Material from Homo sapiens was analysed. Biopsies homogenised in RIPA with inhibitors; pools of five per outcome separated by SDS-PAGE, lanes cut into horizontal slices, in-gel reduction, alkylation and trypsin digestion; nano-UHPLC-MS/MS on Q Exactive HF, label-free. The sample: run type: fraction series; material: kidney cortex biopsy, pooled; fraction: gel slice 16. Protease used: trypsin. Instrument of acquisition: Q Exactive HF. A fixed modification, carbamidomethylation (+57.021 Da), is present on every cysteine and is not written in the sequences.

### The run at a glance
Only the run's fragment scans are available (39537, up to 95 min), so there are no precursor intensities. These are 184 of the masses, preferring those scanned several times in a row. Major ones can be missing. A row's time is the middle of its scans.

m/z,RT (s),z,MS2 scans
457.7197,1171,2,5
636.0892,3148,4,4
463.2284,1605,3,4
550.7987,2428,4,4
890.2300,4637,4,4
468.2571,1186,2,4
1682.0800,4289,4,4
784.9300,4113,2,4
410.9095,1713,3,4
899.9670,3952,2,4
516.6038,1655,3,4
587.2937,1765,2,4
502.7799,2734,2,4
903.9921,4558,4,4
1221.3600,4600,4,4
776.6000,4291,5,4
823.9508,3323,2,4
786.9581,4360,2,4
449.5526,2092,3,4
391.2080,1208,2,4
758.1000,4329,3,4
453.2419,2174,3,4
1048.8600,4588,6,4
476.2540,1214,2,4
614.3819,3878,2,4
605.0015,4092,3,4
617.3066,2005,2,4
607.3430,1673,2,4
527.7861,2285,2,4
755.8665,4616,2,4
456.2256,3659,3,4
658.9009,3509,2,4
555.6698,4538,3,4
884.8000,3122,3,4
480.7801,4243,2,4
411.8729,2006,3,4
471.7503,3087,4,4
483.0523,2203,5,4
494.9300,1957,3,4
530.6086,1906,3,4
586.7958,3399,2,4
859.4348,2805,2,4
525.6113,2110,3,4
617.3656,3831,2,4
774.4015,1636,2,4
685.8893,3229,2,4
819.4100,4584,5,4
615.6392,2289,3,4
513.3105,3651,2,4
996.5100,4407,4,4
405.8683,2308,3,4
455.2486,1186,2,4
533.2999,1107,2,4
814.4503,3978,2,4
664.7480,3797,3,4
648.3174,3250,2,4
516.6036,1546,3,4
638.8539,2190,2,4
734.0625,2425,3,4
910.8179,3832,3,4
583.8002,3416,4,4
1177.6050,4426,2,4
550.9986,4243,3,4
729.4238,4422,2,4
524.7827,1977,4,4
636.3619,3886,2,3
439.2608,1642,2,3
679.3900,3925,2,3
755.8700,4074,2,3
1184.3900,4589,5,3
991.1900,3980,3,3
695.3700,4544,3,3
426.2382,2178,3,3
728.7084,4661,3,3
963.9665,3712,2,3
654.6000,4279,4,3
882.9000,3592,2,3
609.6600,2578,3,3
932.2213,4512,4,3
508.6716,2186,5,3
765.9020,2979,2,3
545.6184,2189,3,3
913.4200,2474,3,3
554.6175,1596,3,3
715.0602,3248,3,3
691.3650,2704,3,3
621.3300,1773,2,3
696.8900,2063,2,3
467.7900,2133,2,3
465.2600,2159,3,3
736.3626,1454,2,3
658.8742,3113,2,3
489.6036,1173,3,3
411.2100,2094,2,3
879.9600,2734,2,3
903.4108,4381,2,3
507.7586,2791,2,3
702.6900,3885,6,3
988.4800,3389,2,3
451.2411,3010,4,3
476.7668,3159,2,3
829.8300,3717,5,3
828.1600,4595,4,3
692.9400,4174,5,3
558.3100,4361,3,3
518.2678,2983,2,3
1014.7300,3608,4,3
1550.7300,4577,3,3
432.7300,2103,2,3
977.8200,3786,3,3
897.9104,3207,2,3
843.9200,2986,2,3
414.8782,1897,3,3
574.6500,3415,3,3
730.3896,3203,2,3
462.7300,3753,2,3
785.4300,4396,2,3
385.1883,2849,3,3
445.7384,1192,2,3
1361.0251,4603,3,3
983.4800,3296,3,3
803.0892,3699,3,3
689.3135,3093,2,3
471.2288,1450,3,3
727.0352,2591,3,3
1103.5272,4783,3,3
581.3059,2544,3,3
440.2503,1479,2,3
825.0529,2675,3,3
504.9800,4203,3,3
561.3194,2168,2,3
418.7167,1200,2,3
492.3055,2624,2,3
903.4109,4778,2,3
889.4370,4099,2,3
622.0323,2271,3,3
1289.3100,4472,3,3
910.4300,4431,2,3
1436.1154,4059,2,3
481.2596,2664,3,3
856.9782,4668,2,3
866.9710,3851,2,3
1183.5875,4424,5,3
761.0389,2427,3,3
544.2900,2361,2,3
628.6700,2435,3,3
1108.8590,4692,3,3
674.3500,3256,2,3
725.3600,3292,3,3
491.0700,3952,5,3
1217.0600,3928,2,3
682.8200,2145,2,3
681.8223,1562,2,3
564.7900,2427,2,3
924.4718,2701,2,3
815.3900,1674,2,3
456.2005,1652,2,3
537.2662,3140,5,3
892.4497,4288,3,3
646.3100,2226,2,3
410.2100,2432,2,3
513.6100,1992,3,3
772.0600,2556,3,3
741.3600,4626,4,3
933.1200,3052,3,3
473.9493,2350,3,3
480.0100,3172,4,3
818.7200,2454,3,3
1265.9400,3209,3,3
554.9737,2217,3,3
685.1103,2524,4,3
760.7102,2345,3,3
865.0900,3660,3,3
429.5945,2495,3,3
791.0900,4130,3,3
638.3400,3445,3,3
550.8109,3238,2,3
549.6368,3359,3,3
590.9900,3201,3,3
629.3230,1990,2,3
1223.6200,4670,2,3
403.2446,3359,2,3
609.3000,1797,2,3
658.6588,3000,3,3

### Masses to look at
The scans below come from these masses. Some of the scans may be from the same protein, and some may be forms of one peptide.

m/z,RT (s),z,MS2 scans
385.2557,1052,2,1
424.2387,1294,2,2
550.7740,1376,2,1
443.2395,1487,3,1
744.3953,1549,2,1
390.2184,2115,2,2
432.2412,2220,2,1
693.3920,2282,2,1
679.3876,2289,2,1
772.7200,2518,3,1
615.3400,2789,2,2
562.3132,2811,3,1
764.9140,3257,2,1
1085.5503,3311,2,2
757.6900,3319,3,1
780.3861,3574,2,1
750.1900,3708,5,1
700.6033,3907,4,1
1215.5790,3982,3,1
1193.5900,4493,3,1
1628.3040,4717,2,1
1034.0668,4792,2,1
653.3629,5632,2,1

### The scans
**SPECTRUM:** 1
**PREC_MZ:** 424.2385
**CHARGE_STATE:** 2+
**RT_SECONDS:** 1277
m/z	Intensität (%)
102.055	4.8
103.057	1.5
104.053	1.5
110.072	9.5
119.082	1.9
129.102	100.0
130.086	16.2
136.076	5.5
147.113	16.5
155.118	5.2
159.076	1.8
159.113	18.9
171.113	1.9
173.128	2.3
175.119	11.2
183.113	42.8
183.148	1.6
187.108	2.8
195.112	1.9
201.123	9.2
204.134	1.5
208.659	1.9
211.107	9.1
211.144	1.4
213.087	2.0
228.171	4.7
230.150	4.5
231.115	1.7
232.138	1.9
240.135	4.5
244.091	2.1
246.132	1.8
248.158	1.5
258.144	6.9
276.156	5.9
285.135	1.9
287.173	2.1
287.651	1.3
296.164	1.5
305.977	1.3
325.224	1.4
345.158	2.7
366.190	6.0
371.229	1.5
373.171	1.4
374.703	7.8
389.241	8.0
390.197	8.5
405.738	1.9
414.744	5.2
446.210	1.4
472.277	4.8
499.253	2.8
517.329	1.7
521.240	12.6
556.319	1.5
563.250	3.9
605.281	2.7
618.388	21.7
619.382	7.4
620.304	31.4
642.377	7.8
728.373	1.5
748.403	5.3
Ions assigned: 147.11 (y1), 276.16 (y2), 390.20 (y3), 521.24 (y4), 620.30 (y5), 748.40 (y6), 374.70 (y6(2+)), 228.17 (b2), 129.10 (y1-H2O), 130.09 (y1-NH3), 258.14 (y2-H2O), 373.17 (y3-NH3), 366.19 (y6-NH3(2+)), 211.14 (b2-NH3), 345.16 (internal VMN), 102.06 (immonium E), 104.05 (immonium M)
Possible identities:
1. VKVMNEK (very strong, 99%)
From: Required for meiotic nuclear division protein 1 homolog (RMND1, Q9NWS8)

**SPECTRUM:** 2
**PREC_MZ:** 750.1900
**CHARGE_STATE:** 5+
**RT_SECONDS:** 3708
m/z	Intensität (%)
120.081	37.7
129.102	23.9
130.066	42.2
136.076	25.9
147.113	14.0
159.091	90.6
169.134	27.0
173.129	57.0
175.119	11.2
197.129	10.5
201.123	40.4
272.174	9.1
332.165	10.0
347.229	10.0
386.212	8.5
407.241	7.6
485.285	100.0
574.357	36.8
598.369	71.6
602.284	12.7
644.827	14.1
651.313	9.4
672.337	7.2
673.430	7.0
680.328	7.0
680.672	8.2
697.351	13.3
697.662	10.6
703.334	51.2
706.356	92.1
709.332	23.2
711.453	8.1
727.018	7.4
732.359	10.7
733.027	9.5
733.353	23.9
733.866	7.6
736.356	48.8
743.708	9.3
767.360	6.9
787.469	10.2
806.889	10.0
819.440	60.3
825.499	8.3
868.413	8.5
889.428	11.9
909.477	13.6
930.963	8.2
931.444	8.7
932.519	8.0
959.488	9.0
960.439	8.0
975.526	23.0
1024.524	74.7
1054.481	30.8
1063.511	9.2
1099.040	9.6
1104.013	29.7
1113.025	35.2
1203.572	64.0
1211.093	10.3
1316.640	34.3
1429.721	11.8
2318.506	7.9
Ions assigned: 175.12 (y1), 272.17 (y2), 386.21 (y3), 485.29 (y4), 598.37 (y5), 711.45 (y6), 825.50 (y7), 201.12 (b2), 889.43 (b16(2+)), 975.53 (y17-H2O(2+)), 806.89 (b15-H2O(2+)), 930.96 (b17-H2O(2+)), 931.44 (b17-NH3(2+)), 173.13 (a2), 732.36 (internal PKDDLY), 120.08 (immonium F), 136.08 (immonium Y)
Possible identities:
1. LSSLGCHLKDFGDLSFTPVPKDDLYNNLIVNPR at M+2 (moderate, 80%)
2. LSSLGCHLKDFGDLSFTPVPKDDLYN(+0.98)NLIVNPR at M+1 (very weak, 5%)
From: Arginase-2, mitochondrial (ARG2, P78540)

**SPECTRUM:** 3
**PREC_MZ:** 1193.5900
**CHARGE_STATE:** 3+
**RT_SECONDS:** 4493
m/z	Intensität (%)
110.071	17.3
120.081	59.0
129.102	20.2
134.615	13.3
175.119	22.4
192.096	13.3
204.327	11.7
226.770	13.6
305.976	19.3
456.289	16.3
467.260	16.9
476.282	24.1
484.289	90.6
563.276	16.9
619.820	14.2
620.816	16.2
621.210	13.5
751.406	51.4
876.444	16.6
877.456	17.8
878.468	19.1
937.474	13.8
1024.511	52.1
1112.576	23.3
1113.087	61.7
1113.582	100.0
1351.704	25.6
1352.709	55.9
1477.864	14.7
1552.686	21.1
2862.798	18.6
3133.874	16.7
Ions assigned: 175.12 (y1), 476.28 (y4), 751.41 (y6), 937.47 (y7), 1024.51 (y8), 484.29 (b5), 467.26 (b5-NH3), 456.29 (a5), 120.08 (immonium F)
Possible identities:
1. KGNAIPYFQM(+15.99)TPISTSLCWNDLSWFQSITR at M+1 (weak, 45%)
2. KGNAIPYFQMTPISTSLCW(+15.99)NDLSWFQSITR at M+1 (very weak, 5%)
From: 2-Hydroxyacid oxidase 2 (HAO2, Q9NYQ3), if the peptide is right

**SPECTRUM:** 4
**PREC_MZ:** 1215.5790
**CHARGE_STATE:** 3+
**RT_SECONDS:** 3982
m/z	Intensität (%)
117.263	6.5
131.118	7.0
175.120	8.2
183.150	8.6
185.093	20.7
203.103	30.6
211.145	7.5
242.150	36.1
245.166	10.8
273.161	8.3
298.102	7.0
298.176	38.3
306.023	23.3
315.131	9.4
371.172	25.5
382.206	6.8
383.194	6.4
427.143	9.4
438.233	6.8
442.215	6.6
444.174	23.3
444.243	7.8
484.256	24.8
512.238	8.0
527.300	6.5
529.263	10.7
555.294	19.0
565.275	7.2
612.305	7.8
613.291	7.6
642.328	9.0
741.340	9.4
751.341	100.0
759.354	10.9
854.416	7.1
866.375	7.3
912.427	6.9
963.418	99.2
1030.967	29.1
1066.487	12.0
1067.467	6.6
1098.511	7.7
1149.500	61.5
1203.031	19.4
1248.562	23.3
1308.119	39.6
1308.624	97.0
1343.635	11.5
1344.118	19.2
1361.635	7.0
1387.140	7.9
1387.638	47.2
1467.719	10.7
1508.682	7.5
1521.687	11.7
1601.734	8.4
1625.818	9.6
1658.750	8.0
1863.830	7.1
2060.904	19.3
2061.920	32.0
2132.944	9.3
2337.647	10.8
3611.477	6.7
Ions assigned: 175.12 (y1), 565.28 (y5), 751.34 (y7), 866.38 (y8), 963.42 (y9), 1149.50 (y10), 1248.56 (y11), 1361.64 (y12), 1521.69 (y13), 1658.75 (y14), 2060.90 (y18), 1030.97 (y18(2+)), 1066.49 (y19(2+)), 1203.03 (y21(2+)), 1308.12 (y23(2+)), 1343.64 (y24(2+)), 1387.14 (y25(2+)), 203.10 (b2), 444.24 (b4), 759.35 (b7), 185.09 (b2-H2O), 298.18 (b3-H2O), 612.31 (b6-H2O), 613.29 (b6-NH3), 741.34 (b7-H2O), 854.42 (b8-H2O), 1467.72 (b27-NH3(2+)), 183.15 (internal PI-CO), 211.15 (internal PI), 242.15 (internal IQ), 315.13 (internal QGE), 371.17 (internal PIC), 442.22 (internal APIC), 444.17 (internal QGEE), 484.26 (internal PICI), 555.29 (internal PICIA), 1308.62 (y23(2+)+i), 2061.92 (y18+i)
Possible identities:
1. TTIQGEEISAPICIAPTGFHCLVWPDGEMSTAR (very strong, 99%)
From: 2-Hydroxyacid oxidase 2 (HAO2, Q9NYQ3)

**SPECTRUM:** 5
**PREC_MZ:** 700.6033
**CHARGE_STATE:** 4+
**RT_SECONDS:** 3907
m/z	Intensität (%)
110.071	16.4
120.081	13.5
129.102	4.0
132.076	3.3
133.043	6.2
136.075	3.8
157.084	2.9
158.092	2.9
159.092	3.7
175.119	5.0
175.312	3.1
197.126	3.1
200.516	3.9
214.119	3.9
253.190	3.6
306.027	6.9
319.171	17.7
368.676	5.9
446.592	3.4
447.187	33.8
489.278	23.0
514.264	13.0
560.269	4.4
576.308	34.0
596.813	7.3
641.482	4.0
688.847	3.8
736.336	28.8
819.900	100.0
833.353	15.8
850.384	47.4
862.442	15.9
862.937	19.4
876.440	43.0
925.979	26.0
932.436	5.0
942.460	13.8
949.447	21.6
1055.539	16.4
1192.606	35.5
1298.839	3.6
Ions assigned: 175.12 (y1), 319.17 (y3), 489.28 (y5), 576.31 (y6), 736.34 (y7), 368.68 (y7(2+)), 850.38 (y8), 949.45 (y9), 514.26 (b4), 942.46 (b7), 1055.54 (b8), 1192.61 (b9), 596.81 (b9(2+)), 688.85 (b11(2+)), 819.90 (b13(2+)), 876.44 (b14(2+)), 925.98 (b15(2+)), 158.09 (y1-NH3), 833.35 (y8-NH3), 932.44 (y9-NH3), 214.12 (internal VN), 447.19 (internal PSFD), 560.27 (internal PSFDI), 110.07 (immonium H), 120.08 (immonium F), 133.04 (immonium C(cam)), 159.09 (immonium W)
Possible identities:
1. RIEDLWELHPSFDIVVNCSGLGSR (very strong, 99%)
From: D-aspartate oxidase (DDO, Q99489)

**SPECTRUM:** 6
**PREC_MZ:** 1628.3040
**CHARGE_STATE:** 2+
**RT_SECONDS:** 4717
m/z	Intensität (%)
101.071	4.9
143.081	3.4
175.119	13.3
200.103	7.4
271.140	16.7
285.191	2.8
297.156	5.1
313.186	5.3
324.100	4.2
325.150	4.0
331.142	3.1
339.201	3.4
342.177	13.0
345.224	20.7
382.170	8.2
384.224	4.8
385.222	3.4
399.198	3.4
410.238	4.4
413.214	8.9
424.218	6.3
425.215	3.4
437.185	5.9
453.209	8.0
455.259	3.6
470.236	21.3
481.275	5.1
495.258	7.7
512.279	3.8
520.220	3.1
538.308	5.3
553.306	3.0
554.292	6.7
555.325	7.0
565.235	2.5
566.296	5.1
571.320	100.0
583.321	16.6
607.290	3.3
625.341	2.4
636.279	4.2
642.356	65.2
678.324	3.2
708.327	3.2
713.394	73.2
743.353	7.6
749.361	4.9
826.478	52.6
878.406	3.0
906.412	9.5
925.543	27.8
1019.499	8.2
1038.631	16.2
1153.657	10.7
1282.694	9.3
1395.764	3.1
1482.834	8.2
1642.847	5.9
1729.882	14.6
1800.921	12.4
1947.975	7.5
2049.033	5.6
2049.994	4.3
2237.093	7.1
Ions assigned: 175.12 (y1), 345.22 (y3), 571.32 (y5), 642.36 (y6), 713.39 (y7), 826.48 (y8), 925.54 (y9), 1038.63 (y10), 1153.66 (y11), 1282.69 (y12), 1642.85 (y15), 1729.88 (y16), 1800.92 (y17), 1947.98 (y18), 2049.03 (y19), 2237.09 (y21), 143.08 (b2), 271.14 (b3), 342.18 (b4), 413.21 (b5), 470.24 (b6), 583.32 (b7), 743.35 (b8), 906.41 (b9), 1019.50 (b10), 553.31 (y5-H2O), 554.29 (y5-NH3), 325.15 (b4-NH3), 453.21 (b6-NH3), 566.30 (b7-NH3), 385.22 (a5), 555.33 (a7), 200.10 (internal AQ), 313.19 (internal AAGI), 324.10 (internal CY), 331.14 (internal GIC), 437.19 (internal ICY), 101.07 (immonium Q)
Possible identities:
1. AAQAAGICYITSTFASCSLEDIVIAAPEGLR (very strong, 99%)
From: 2-Hydroxyacid oxidase 2 (HAO2, Q9NYQ3)

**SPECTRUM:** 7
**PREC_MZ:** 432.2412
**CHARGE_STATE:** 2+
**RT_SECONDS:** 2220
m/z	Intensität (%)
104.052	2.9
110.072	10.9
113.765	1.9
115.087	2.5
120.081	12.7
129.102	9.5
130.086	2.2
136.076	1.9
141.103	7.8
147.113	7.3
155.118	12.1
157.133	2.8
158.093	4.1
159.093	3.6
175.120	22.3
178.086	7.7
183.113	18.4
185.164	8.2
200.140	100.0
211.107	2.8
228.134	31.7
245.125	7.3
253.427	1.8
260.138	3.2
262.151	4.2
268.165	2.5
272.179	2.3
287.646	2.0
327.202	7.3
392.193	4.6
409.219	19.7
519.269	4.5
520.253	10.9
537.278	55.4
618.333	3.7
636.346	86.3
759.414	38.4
Ions assigned: 175.12 (y1), 262.15 (y2), 409.22 (y3), 537.28 (y4), 636.35 (y5), 228.13 (b2), 327.20 (b3), 158.09 (y1-NH3), 245.13 (y2-NH3), 392.19 (y3-NH3), 519.27 (y4-H2O), 520.25 (y4-NH3), 260.14 (y4-H2O(2+)), 618.33 (y5-H2O), 211.11 (b2-NH3), 200.14 (a2), 120.08 (immonium F)
Possible identities:
1. NLVQFSR (very strong, 99%)
From: 2-Hydroxyacid oxidase 2 (HAO2, Q9NYQ3)

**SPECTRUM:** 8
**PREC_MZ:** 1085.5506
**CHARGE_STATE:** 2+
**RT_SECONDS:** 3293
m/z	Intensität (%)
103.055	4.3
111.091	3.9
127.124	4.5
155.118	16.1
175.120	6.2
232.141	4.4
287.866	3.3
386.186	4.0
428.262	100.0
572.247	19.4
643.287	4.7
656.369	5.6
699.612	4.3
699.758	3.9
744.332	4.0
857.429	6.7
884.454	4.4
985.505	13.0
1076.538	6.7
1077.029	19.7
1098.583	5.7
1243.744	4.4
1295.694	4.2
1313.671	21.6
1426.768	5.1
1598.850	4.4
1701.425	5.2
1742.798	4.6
Ions assigned: 175.12 (y1), 232.14 (y2), 428.26 (y4), 656.37 (y6), 884.45 (y8), 985.51 (y9), 1098.58 (y10), 1313.67 (y12), 1426.77 (y13), 1598.85 (y15), 155.12 (b1), 386.19 (b3), 572.25 (b5), 643.29 (b6), 744.33 (b7), 857.43 (b8), 1295.69 (y12-H2O), 127.12 (a1), 1076.54 (prec-H2O(2+)), 1077.03 (prec-NH3(2+))
Possible identities:
1. (+26.02)-KACADATLSQITNNIDPVGR (strong, 90%)
From: Guanine nucleotide-binding protein G(I)/G(S)/G(T) subunit beta-1 (GNB1, P62873)

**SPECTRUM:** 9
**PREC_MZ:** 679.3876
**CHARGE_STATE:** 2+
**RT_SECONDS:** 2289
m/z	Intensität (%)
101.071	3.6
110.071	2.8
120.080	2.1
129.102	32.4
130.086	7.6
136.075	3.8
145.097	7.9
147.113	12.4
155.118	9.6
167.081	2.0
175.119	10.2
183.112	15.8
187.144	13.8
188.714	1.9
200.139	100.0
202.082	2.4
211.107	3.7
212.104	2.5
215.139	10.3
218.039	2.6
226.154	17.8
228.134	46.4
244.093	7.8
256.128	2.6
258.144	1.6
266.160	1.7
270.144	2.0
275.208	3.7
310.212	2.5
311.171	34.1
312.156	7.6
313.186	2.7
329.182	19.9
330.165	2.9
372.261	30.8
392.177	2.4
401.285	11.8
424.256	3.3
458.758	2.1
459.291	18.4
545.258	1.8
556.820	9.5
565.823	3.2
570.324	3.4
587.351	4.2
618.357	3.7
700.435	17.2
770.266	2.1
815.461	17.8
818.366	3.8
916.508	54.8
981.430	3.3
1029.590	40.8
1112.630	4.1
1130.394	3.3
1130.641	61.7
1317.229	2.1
Ions assigned: 147.11 (y1), 275.21 (y2), 372.26 (y3), 459.29 (y4), 587.35 (y5), 700.44 (y6), 815.46 (y7), 916.51 (y8), 458.76 (y8(2+)), 1029.59 (y9), 1130.64 (y10), 565.82 (y10(2+)), 228.13 (b2), 329.18 (b3), 129.10 (y1-H2O), 130.09 (y1-NH3), 570.32 (y5-NH3), 1112.63 (y10-H2O), 556.82 (y10-H2O(2+)), 211.11 (b2-NH3), 311.17 (b3-H2O), 312.16 (b3-NH3), 424.26 (b4-H2O), 200.14 (a2), 187.14 (internal LT-CO), 215.14 (internal LT), 226.15 (internal PK), 313.19 (internal SPK), 330.17 (internal LTD), 101.07 (immonium Q)
Possible identities:
1. NLTLTDLQSPKK (very strong, 99%)
From: 2-Hydroxyacid oxidase 2 (HAO2, Q9NYQ3)

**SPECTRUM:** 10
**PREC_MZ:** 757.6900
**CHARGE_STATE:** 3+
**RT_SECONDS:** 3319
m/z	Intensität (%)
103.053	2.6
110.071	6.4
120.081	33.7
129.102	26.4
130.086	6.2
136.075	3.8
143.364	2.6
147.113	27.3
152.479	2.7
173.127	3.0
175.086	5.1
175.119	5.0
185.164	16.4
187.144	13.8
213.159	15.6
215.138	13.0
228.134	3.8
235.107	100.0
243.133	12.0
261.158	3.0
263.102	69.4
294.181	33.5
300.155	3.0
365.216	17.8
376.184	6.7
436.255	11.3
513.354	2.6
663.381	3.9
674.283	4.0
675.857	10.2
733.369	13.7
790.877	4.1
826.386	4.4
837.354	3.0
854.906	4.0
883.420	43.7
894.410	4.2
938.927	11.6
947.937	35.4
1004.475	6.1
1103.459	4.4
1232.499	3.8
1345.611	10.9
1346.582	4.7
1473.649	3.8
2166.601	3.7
Ions assigned: 147.11 (y1), 294.18 (y2), 365.22 (y3), 436.26 (y4), 663.38 (y6), 675.86 (y12(2+)), 733.37 (y13(2+)), 790.88 (y14(2+)), 826.39 (y15(2+)), 854.91 (y16(2+)), 883.42 (y17(2+)), 947.94 (y18(2+)), 1004.48 (y19(2+)), 263.10 (b2), 376.18 (b3), 129.10 (y1-H2O), 130.09 (y1-NH3), 938.93 (y18-H2O(2+)), 235.11 (a2), 187.14 (internal IT-CO), 215.14 (internal IT), 228.13 (internal NI), 243.13 (internal IE), 261.16 (internal FI), 300.16 (internal IEG), 120.08 (immonium F)
Possible identities:
1. DFIEGGADDSITRDDNIAAFK at M+1 (very strong, 99%)
From: 2-Hydroxyacid oxidase 2 (HAO2, Q9NYQ3)

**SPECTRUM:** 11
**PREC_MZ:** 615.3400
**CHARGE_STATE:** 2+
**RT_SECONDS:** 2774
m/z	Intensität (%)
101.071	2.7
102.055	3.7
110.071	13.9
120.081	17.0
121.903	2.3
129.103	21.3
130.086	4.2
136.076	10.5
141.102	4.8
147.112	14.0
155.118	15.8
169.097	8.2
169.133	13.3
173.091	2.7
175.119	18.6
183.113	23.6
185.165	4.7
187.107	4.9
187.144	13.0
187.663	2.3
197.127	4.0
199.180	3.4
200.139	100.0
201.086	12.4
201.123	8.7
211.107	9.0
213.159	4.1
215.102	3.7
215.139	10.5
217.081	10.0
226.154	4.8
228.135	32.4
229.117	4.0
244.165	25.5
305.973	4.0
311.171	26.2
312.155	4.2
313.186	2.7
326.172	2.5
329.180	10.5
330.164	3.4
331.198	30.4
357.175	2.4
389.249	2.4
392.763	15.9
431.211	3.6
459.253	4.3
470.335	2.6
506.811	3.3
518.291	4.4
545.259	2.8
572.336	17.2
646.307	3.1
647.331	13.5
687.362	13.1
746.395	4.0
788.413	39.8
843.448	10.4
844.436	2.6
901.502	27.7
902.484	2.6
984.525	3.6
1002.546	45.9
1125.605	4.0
Against scan 9, the neutral mass is about 128.10 Da lighter. Recurring here: that scan's b2, b3 and y1. Moved by the same mass: that scan's y3 to 244.17 (y2 here), y4 to 331.20 (y3 here), y5 to 459.25 (y4 here), y6 to 572.34 (y5 here), y7 to 687.36 (y6 here).
Ions assigned: 147.11 (y1), 244.17 (y2), 331.20 (y3), 459.25 (y4), 572.34 (y5), 687.36 (y6), 788.41 (y7), 901.50 (y8), 1002.55 (y9), 228.14 (b2), 329.18 (b3), 129.10 (y1-H2O), 130.09 (y1-NH3), 226.15 (y2-H2O), 313.19 (y3-H2O), 984.53 (y9-H2O), 211.11 (b2-NH3), 311.17 (b3-H2O), 312.16 (b3-NH3), 200.14 (a2), 187.14 (internal LT-CO), 197.13 (internal LT-H2O), 201.12 (internal DL-CO), 215.14 (internal LT), 217.08 (internal TD), 229.12 (internal DL), 330.16 (internal LTD), 357.18 (internal DLQ), 431.21 (internal TLTD), 101.07 (immonium Q)
Possible identities:
1. NLTLTDLQSPK (very strong, 99%)
From: 2-Hydroxyacid oxidase 2 (HAO2, Q9NYQ3)

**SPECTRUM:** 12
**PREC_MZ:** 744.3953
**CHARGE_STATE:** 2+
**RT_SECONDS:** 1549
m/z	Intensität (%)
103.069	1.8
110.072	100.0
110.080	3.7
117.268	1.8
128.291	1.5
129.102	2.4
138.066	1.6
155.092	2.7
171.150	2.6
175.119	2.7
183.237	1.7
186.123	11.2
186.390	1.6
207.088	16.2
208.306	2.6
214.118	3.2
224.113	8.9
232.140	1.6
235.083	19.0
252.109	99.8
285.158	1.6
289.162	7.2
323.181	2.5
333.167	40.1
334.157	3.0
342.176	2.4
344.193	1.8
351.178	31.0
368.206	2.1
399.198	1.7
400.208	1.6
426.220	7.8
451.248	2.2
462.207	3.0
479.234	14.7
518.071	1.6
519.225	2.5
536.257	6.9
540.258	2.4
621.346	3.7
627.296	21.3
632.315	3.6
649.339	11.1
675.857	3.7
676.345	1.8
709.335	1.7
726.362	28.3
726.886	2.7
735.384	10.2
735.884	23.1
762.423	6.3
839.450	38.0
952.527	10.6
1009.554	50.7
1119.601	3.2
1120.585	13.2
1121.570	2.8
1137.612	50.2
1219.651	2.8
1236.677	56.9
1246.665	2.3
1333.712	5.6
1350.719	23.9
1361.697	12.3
Ions assigned: 175.12 (y1), 232.14 (y2), 289.16 (y3), 426.22 (y4), 540.26 (y5), 627.30 (y6), 726.36 (y7), 839.45 (y8), 952.53 (y9), 1009.55 (y10), 1137.61 (y11), 1236.68 (y12), 1350.72 (y13), 675.86 (y13(2+)), 252.11 (b2), 351.18 (b3), 479.23 (b4), 536.26 (b5), 649.34 (b6), 762.42 (b7), 709.34 (y7-NH3), 1119.60 (y11-H2O), 1120.59 (y11-NH3), 1219.65 (y12-NH3), 1333.71 (y13-NH3), 235.08 (b2-NH3), 333.17 (b3-H2O), 462.21 (b4-NH3), 519.23 (b5-NH3), 632.32 (b6-NH3), 224.11 (a2), 323.18 (a3), 621.35 (a6), 735.38 (prec-H2O(2+)), 735.88 (prec-NH3(2+)), 186.12 (internal NV-CO), 214.12 (internal NV), 285.16 (internal VQG), 342.18 (internal NVQ), 399.20 (internal NVQG), 110.07 (immonium H)
Possible identities:
1. HNVQGIIVSNHGGR (very strong, 99%)
From: 2-Hydroxyacid oxidase 2 (HAO2, Q9NYQ3)

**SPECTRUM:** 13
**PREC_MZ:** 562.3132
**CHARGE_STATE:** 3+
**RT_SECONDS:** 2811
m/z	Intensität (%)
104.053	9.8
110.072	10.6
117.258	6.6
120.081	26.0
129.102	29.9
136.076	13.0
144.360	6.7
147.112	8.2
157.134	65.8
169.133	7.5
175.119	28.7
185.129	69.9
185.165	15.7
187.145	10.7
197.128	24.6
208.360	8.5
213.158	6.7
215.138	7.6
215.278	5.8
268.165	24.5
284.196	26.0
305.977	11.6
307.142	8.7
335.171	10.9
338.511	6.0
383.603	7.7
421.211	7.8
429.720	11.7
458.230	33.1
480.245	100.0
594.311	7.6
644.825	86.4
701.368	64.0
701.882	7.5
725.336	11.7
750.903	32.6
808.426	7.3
Ions assigned: 175.12 (y1), 429.72 (y7(2+)), 480.25 (y8(2+)), 644.83 (y11(2+)), 701.37 (y12(2+)), 750.90 (y13(2+)), 185.13 (b2), 284.20 (b3), 421.21 (y7-NH3(2+)), 157.13 (a2), 169.13 (internal PV-CO), 187.15 (internal IT-CO), 197.13 (internal PV), 215.14 (internal IT)
Possible identities:
1. ALVITLDTPVCGNRR (very strong, 99%)
From: 2-Hydroxyacid oxidase 2 (HAO2, Q9NYQ3)

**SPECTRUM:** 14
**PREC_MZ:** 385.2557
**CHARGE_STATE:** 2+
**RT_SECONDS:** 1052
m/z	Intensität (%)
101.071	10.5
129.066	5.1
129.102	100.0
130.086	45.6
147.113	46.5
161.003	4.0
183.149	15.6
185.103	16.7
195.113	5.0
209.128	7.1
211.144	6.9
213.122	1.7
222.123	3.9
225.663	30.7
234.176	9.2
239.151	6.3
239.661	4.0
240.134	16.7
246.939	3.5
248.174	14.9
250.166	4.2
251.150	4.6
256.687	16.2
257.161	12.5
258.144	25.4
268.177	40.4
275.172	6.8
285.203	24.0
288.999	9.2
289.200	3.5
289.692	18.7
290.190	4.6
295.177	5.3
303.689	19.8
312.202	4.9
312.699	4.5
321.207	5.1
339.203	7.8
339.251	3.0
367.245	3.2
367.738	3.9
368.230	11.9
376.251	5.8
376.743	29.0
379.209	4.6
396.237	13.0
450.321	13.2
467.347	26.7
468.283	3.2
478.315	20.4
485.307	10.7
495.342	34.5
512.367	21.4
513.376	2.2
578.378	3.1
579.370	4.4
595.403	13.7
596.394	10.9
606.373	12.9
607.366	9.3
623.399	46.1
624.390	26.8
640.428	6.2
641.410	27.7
Ions assigned: no ion series assigned
Possible identities: no reliable match

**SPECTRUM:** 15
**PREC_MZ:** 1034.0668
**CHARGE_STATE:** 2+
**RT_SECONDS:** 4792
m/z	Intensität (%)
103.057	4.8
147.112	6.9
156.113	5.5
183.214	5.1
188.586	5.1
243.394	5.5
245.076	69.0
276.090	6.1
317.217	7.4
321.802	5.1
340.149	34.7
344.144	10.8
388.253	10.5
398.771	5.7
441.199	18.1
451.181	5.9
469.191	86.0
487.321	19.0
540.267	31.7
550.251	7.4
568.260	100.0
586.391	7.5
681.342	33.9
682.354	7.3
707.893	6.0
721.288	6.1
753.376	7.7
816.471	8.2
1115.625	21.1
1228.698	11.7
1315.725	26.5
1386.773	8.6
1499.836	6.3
Ions assigned: 147.11 (y1), 317.22 (y3), 388.25 (y4), 487.32 (y5), 586.39 (y6), 816.47 (y8), 1115.63 (y11), 1228.70 (y12), 1315.73 (y13), 1386.77 (y14), 340.15 (b3), 469.19 (b4), 568.26 (b5), 681.34 (b6), 451.18 (b4-H2O), 550.25 (b5-H2O), 441.20 (a4), 540.27 (a5), 245.08 (internal DE), 344.14 (internal DEV)
Possible identities:
1. (-17.03)-QLDEVLASIDALTEVVAAVK (very strong, 99%)
From: 2-Hydroxyacid oxidase 2 (HAO2, Q9NYQ3)

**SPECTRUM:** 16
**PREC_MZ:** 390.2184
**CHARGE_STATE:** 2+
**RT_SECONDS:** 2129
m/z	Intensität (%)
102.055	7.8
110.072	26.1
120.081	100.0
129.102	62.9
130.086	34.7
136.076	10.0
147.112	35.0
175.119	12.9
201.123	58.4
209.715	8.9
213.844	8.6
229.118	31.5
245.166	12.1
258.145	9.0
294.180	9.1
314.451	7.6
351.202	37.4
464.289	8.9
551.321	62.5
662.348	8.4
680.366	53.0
Ions assigned: 147.11 (y1), 294.18 (y2), 351.20 (y3), 464.29 (y4), 551.32 (y5), 680.37 (y6), 229.12 (b2), 129.10 (y1-H2O), 130.09 (y1-NH3), 662.35 (y6-H2O), 201.12 (a2), 258.15 (internal SLG), 102.06 (immonium E), 120.08 (immonium F)
Possible identities:
1. VESLGFK (very strong, 99%)
From: 2-Hydroxyacid oxidase 2 (HAO2, Q9NYQ3)

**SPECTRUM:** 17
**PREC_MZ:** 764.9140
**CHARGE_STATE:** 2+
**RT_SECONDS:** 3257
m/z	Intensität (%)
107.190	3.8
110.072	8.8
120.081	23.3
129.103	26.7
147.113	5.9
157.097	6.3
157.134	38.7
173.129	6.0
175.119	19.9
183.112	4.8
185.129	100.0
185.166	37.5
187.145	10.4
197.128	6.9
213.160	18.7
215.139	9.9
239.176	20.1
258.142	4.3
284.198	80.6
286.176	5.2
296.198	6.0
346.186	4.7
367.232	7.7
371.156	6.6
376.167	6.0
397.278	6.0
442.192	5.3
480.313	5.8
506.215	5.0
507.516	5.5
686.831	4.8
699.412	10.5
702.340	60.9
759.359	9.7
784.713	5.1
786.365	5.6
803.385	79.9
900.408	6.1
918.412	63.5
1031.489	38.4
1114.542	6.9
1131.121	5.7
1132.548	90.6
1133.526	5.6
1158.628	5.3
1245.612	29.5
Against scan 13, the neutral mass is about 156.10 Da lighter. The peaks in common include that scan's b2, b3 and y1.
Ions assigned: 175.12 (y1), 346.19 (y3), 506.22 (y4), 702.34 (y6), 803.39 (y7), 918.41 (y8), 1031.49 (y9), 1132.55 (y10), 1245.61 (y11), 185.13 (b2), 284.20 (b3), 397.28 (b4), 786.37 (y7-NH3), 900.41 (y8-H2O), 1114.54 (y10-H2O), 480.31 (b5-H2O), 157.13 (a2), 185.17 (internal LV-CO), 187.15 (internal IT-CO), 197.13 (internal PV), 213.16 (internal LV), 215.14 (internal IT)
Possible identities:
1. ALVITLDTPVCGNR (very strong, 99%)
From: 2-Hydroxyacid oxidase 2 (HAO2, Q9NYQ3)

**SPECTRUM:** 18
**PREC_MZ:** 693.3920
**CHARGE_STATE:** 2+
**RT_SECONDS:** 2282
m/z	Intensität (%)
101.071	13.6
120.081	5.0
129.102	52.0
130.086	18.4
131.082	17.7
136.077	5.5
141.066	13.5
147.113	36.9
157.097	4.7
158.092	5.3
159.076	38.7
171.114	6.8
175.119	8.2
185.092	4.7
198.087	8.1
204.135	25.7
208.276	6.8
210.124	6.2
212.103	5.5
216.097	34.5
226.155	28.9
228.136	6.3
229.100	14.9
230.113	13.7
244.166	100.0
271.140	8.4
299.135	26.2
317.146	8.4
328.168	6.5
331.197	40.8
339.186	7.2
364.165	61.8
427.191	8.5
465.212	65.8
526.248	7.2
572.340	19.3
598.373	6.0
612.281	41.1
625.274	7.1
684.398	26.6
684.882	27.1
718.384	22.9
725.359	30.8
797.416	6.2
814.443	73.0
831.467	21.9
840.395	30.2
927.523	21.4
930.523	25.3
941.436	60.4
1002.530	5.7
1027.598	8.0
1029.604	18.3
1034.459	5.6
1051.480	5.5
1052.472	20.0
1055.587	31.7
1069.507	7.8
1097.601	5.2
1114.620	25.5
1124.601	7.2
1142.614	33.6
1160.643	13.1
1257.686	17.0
Against scan 11, this peptide measures about 156.10 Da heavier. Shared peaks include scan 11's y1, y2, y3 and y5.
Ions assigned: 147.11 (y1), 244.17 (y2), 331.20 (y3), 572.34 (y5), 598.37 (b5), 814.44 (b7), 927.52 (b8), 1055.59 (b9), 1142.61 (b10), 129.10 (y1-H2O), 130.09 (y1-NH3), 226.16 (y2-H2O), 797.42 (b7-NH3), 1124.60 (b10-H2O), 1114.62 (a10), 684.88 (prec-NH3(2+)), 101.07 (immonium Q)
Possible identities:
1. RNLTLTDLQSPK (very strong, 99%)
From: 2-Hydroxyacid oxidase 2 (HAO2, Q9NYQ3)

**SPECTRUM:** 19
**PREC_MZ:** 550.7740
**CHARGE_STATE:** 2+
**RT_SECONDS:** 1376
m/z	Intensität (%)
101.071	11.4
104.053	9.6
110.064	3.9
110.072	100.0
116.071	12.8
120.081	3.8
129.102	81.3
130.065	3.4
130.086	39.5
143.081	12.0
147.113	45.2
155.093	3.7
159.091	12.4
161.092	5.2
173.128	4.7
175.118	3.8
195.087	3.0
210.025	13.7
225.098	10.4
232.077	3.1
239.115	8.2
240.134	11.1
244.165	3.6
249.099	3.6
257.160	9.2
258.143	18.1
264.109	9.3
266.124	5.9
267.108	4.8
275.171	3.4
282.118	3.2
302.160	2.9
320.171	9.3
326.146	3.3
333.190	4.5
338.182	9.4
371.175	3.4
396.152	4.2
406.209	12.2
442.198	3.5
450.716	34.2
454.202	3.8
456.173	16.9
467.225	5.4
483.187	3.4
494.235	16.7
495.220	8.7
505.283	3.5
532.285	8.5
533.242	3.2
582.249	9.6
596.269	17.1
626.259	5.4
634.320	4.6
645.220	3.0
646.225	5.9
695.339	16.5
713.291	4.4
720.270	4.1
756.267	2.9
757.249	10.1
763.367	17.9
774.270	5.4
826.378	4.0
Ions assigned: 147.11 (y1), 275.17 (y2), 406.21 (y3), 505.28 (y4), 634.32 (y5), 763.37 (y6), 450.72 (y7(2+)), 494.24 (y8(2+)), 338.18 (b3), 467.23 (b4), 596.27 (b5), 695.34 (b6), 826.38 (b7), 129.10 (y1-H2O), 130.09 (y1-NH3), 257.16 (y2-H2O), 258.14 (y2-NH3), 442.20 (y7-NH3(2+)), 320.17 (b3-H2O), 173.13 (a2), 225.10 (internal SH), 239.12 (internal HE-CO), 249.10 (internal HE-H2O), 267.11 (internal HE), 396.15 (internal HEE), 483.19 (internal SHEE), 495.22 (internal HEEV), 101.07 (immonium Q), 104.05 (immonium M), 110.07 (immonium H)
Possible identities:
1. LSHEEVMQK (very strong, 99%)
From: Required for meiotic nuclear division protein 1 homolog (RMND1, Q9NWS8)

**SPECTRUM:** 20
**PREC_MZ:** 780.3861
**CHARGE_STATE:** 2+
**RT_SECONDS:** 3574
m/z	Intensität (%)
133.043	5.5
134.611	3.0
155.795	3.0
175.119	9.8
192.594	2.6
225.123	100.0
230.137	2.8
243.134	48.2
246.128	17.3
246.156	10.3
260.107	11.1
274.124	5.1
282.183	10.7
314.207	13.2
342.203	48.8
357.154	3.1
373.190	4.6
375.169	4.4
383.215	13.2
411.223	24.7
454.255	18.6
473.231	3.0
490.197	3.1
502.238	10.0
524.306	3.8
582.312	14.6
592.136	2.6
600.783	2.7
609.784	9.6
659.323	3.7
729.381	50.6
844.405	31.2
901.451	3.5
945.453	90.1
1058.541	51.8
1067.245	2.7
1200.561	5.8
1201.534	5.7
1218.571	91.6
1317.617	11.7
Ions assigned: 175.12 (y1), 246.16 (y2), 383.22 (y3), 454.26 (y4), 582.31 (y5), 729.38 (y6), 844.41 (y7), 945.45 (y8), 473.23 (y8(2+)), 1058.54 (y9), 1218.57 (y10), 609.78 (y10(2+)), 659.32 (y11(2+)), 243.13 (b2), 342.20 (b3), 502.24 (b4), 1200.56 (y10-H2O), 1201.53 (y10-NH3), 600.78 (y10-H2O(2+)), 225.12 (b2-H2O), 314.21 (a3), 246.13 (internal CL-CO), 260.11 (internal VC), 274.12 (internal CL), 373.19 (internal LVC), 375.17 (internal CLT), 490.20 (internal CLTD), 133.04 (immonium C(cam))
Possible identities:
1. (+42.01)-SLVCLTDFQAHAR (very strong, 99%)
From: 2-Hydroxyacid oxidase 2 (HAO2, Q9NYQ3)

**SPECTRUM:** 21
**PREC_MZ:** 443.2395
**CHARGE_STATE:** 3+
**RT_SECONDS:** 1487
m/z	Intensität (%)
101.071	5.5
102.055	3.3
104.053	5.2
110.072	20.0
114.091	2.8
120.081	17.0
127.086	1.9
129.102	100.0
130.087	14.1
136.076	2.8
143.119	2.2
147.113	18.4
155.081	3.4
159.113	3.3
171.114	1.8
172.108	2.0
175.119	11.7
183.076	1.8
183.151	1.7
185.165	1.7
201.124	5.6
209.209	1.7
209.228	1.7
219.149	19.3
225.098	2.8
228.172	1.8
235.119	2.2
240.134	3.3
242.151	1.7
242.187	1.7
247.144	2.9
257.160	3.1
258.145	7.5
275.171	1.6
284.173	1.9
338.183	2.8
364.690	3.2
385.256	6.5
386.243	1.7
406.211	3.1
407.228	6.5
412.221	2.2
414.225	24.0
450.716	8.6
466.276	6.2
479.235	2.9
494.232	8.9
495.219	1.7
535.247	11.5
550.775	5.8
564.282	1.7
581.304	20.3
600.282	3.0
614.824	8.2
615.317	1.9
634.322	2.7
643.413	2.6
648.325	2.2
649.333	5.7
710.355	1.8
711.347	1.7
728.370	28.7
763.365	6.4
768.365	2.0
Relative to scan 19, the neutral mass is about 227.16 Da heavier. Shared peaks include that scan's y1, y2, y3, y5, y6, y7(2+) and y8(2+).
Ions assigned: 147.11 (y1), 275.17 (y2), 406.21 (y3), 634.32 (y5), 763.37 (y6), 450.72 (y7(2+)), 494.23 (y8(2+)), 550.78 (y9(2+)), 614.82 (y10(2+)), 228.17 (b2), 412.22 (b7(2+)), 129.10 (y1-H2O), 130.09 (y1-NH3), 257.16 (y2-H2O), 258.15 (y2-NH3), 338.18 (internal LSH), 466.28 (internal KLSH), 495.22 (internal HEEV), 101.07 (immonium Q), 102.06 (immonium E), 104.05 (immonium M), 110.07 (immonium H)
Possible identities:
1. VKLSHEEVMQK (very strong, 99%)
From: Required for meiotic nuclear division protein 1 homolog (RMND1, Q9NWS8)

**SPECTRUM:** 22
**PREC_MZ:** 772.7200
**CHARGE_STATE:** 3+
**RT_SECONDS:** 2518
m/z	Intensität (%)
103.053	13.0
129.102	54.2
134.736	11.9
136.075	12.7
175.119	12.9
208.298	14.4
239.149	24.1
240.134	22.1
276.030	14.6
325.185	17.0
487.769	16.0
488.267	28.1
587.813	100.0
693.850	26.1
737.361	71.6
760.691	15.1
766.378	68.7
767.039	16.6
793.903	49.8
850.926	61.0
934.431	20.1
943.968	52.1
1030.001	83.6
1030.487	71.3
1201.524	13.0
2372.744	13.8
Ions assigned: 175.12 (y1), 487.77 (y8(2+)), 587.81 (y10(2+)), 693.85 (y12(2+)), 737.36 (y13(2+)), 793.90 (y14(2+)), 850.93 (y15(2+)), 943.97 (y16(2+)), 1030.00 (y18(2+)), 239.15 (b2-H2O), 240.13 (b2-NH3), 766.38 (prec-H2O(3+)), 488.27 (y8(2+)+i)
Possible identities:
1. QKGDWNLSPDAENSREILSR at M+1 (strong, 90%)
From: D-aspartate oxidase (DDO, Q99489)

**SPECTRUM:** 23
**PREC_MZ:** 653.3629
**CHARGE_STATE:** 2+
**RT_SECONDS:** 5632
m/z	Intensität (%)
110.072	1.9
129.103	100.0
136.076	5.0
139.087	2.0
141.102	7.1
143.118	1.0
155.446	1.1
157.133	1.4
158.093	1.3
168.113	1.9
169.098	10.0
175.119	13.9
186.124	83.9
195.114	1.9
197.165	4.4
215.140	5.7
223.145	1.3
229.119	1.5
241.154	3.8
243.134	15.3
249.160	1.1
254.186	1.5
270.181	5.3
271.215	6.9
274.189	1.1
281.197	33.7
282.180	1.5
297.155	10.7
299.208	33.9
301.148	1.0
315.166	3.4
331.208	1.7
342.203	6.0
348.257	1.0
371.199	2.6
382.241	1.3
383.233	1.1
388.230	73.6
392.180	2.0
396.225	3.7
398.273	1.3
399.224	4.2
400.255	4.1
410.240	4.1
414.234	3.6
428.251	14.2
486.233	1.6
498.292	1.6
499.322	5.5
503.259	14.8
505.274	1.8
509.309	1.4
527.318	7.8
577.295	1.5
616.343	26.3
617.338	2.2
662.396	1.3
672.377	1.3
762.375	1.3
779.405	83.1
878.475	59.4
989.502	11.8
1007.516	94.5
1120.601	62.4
Ions assigned: 175.12 (y1), 274.19 (y2), 331.21 (y3), 388.23 (y4), 503.26 (y5), 616.34 (y6), 779.41 (y7), 878.48 (y8), 1007.52 (y9), 1120.60 (y10), 186.12 (b2), 299.21 (b3), 428.25 (b4), 527.32 (b5), 158.09 (y1-NH3), 486.23 (y5-NH3), 762.38 (y7-NH3), 989.50 (y9-H2O), 168.11 (b2-H2O), 169.10 (b2-NH3), 281.20 (b3-H2O), 282.18 (b3-NH3), 410.24 (b4-H2O), 509.31 (b5-H2O), 672.38 (b6-H2O), 271.22 (a3), 400.26 (a4), 499.32 (a5), 215.14 (internal IE-CO), 229.12 (internal EV), 243.13 (internal IE), 342.20 (internal IEV), 392.18 (internal EVY), 136.08 (immonium Y)
Possible identities:
1. GKIEVYLDGGVR (very strong, 99%)
From: 2-Hydroxyacid oxidase 2 (HAO2, Q9NYQ3)

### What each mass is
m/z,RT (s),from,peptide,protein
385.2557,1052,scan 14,unlabelled,-
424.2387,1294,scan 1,VKVMNEK,RMND1
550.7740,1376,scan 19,LSHEEVMQK,RMND1
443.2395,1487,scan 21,VKLSHEEVMQK,RMND1
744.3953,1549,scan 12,HNVQGIIVSNHGGR,HAO2
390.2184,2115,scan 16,VESLGFK,HAO2
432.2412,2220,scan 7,NLVQFSR,HAO2
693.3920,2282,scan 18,RNLTLTDLQSPK,HAO2
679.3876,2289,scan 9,NLTLTDLQSPKK,HAO2
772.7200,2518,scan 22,QKGDWNLSPDAENSREILSR at M+1,DDO
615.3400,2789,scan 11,NLTLTDLQSPK,HAO2
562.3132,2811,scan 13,ALVITLDTPVCGNRR,HAO2
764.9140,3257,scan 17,ALVITLDTPVCGNR,HAO2
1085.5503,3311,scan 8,(+26.02)-KACADATLSQITNNIDPVGR,GNB1
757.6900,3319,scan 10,DFIEGGADDSITRDDNIAAFK at M+1,HAO2
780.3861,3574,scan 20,(+42.01)-SLVCLTDFQAHAR,HAO2
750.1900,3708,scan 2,LSSLGCHLKDFGDLSFTPVPKDDLYNNLIVNPR at M+2 (uncertain),ARG2
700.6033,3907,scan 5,RIEDLWELHPSFDIVVNCSGLGSR,DDO
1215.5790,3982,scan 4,TTIQGEEISAPICIAPTGFHCLVWPDGEMSTAR,HAO2
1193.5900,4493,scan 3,KGNAIPYFQM(+15.99)TPISTSLCWNDLSWFQSITR at M+1 (only a guess),"HAO2, if the peptide is right"
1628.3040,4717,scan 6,AAQAAGICYITSTFASCSLEDIVIAAPEGLR,HAO2
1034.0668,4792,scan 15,(-17.03)-QLDEVLASIDALTEVVAAVK,HAO2
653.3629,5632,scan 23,GKIEVYLDGGVR,HAO2

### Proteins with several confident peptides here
- Scans 1, 19 and 21: 3 peptides of Required for meiotic nuclear division protein 1 homolog (RMND1, Q9NWS8). These scans cover residues 342-352 and 399-405 of its 449 residues.
- Scans 4, 6, 7, 9, 10, 11, 12, 13, 15, 16, 17, 18, 20 and 23: 14 peptides of 2-Hydroxyacid oxidase 2 (HAO2, Q9NYQ3). These scans cover residues 2-14, 23-43, 62-125, 145-166, 175-187, 236-281 and 344-350 of its 351 residues. Scan 3 may belong here too.
- Scans 5 and 22: 2 peptides of D-aspartate oxidase (DDO, Q99489). These scans cover residues 165-188 and 238-257 of its 341 residues.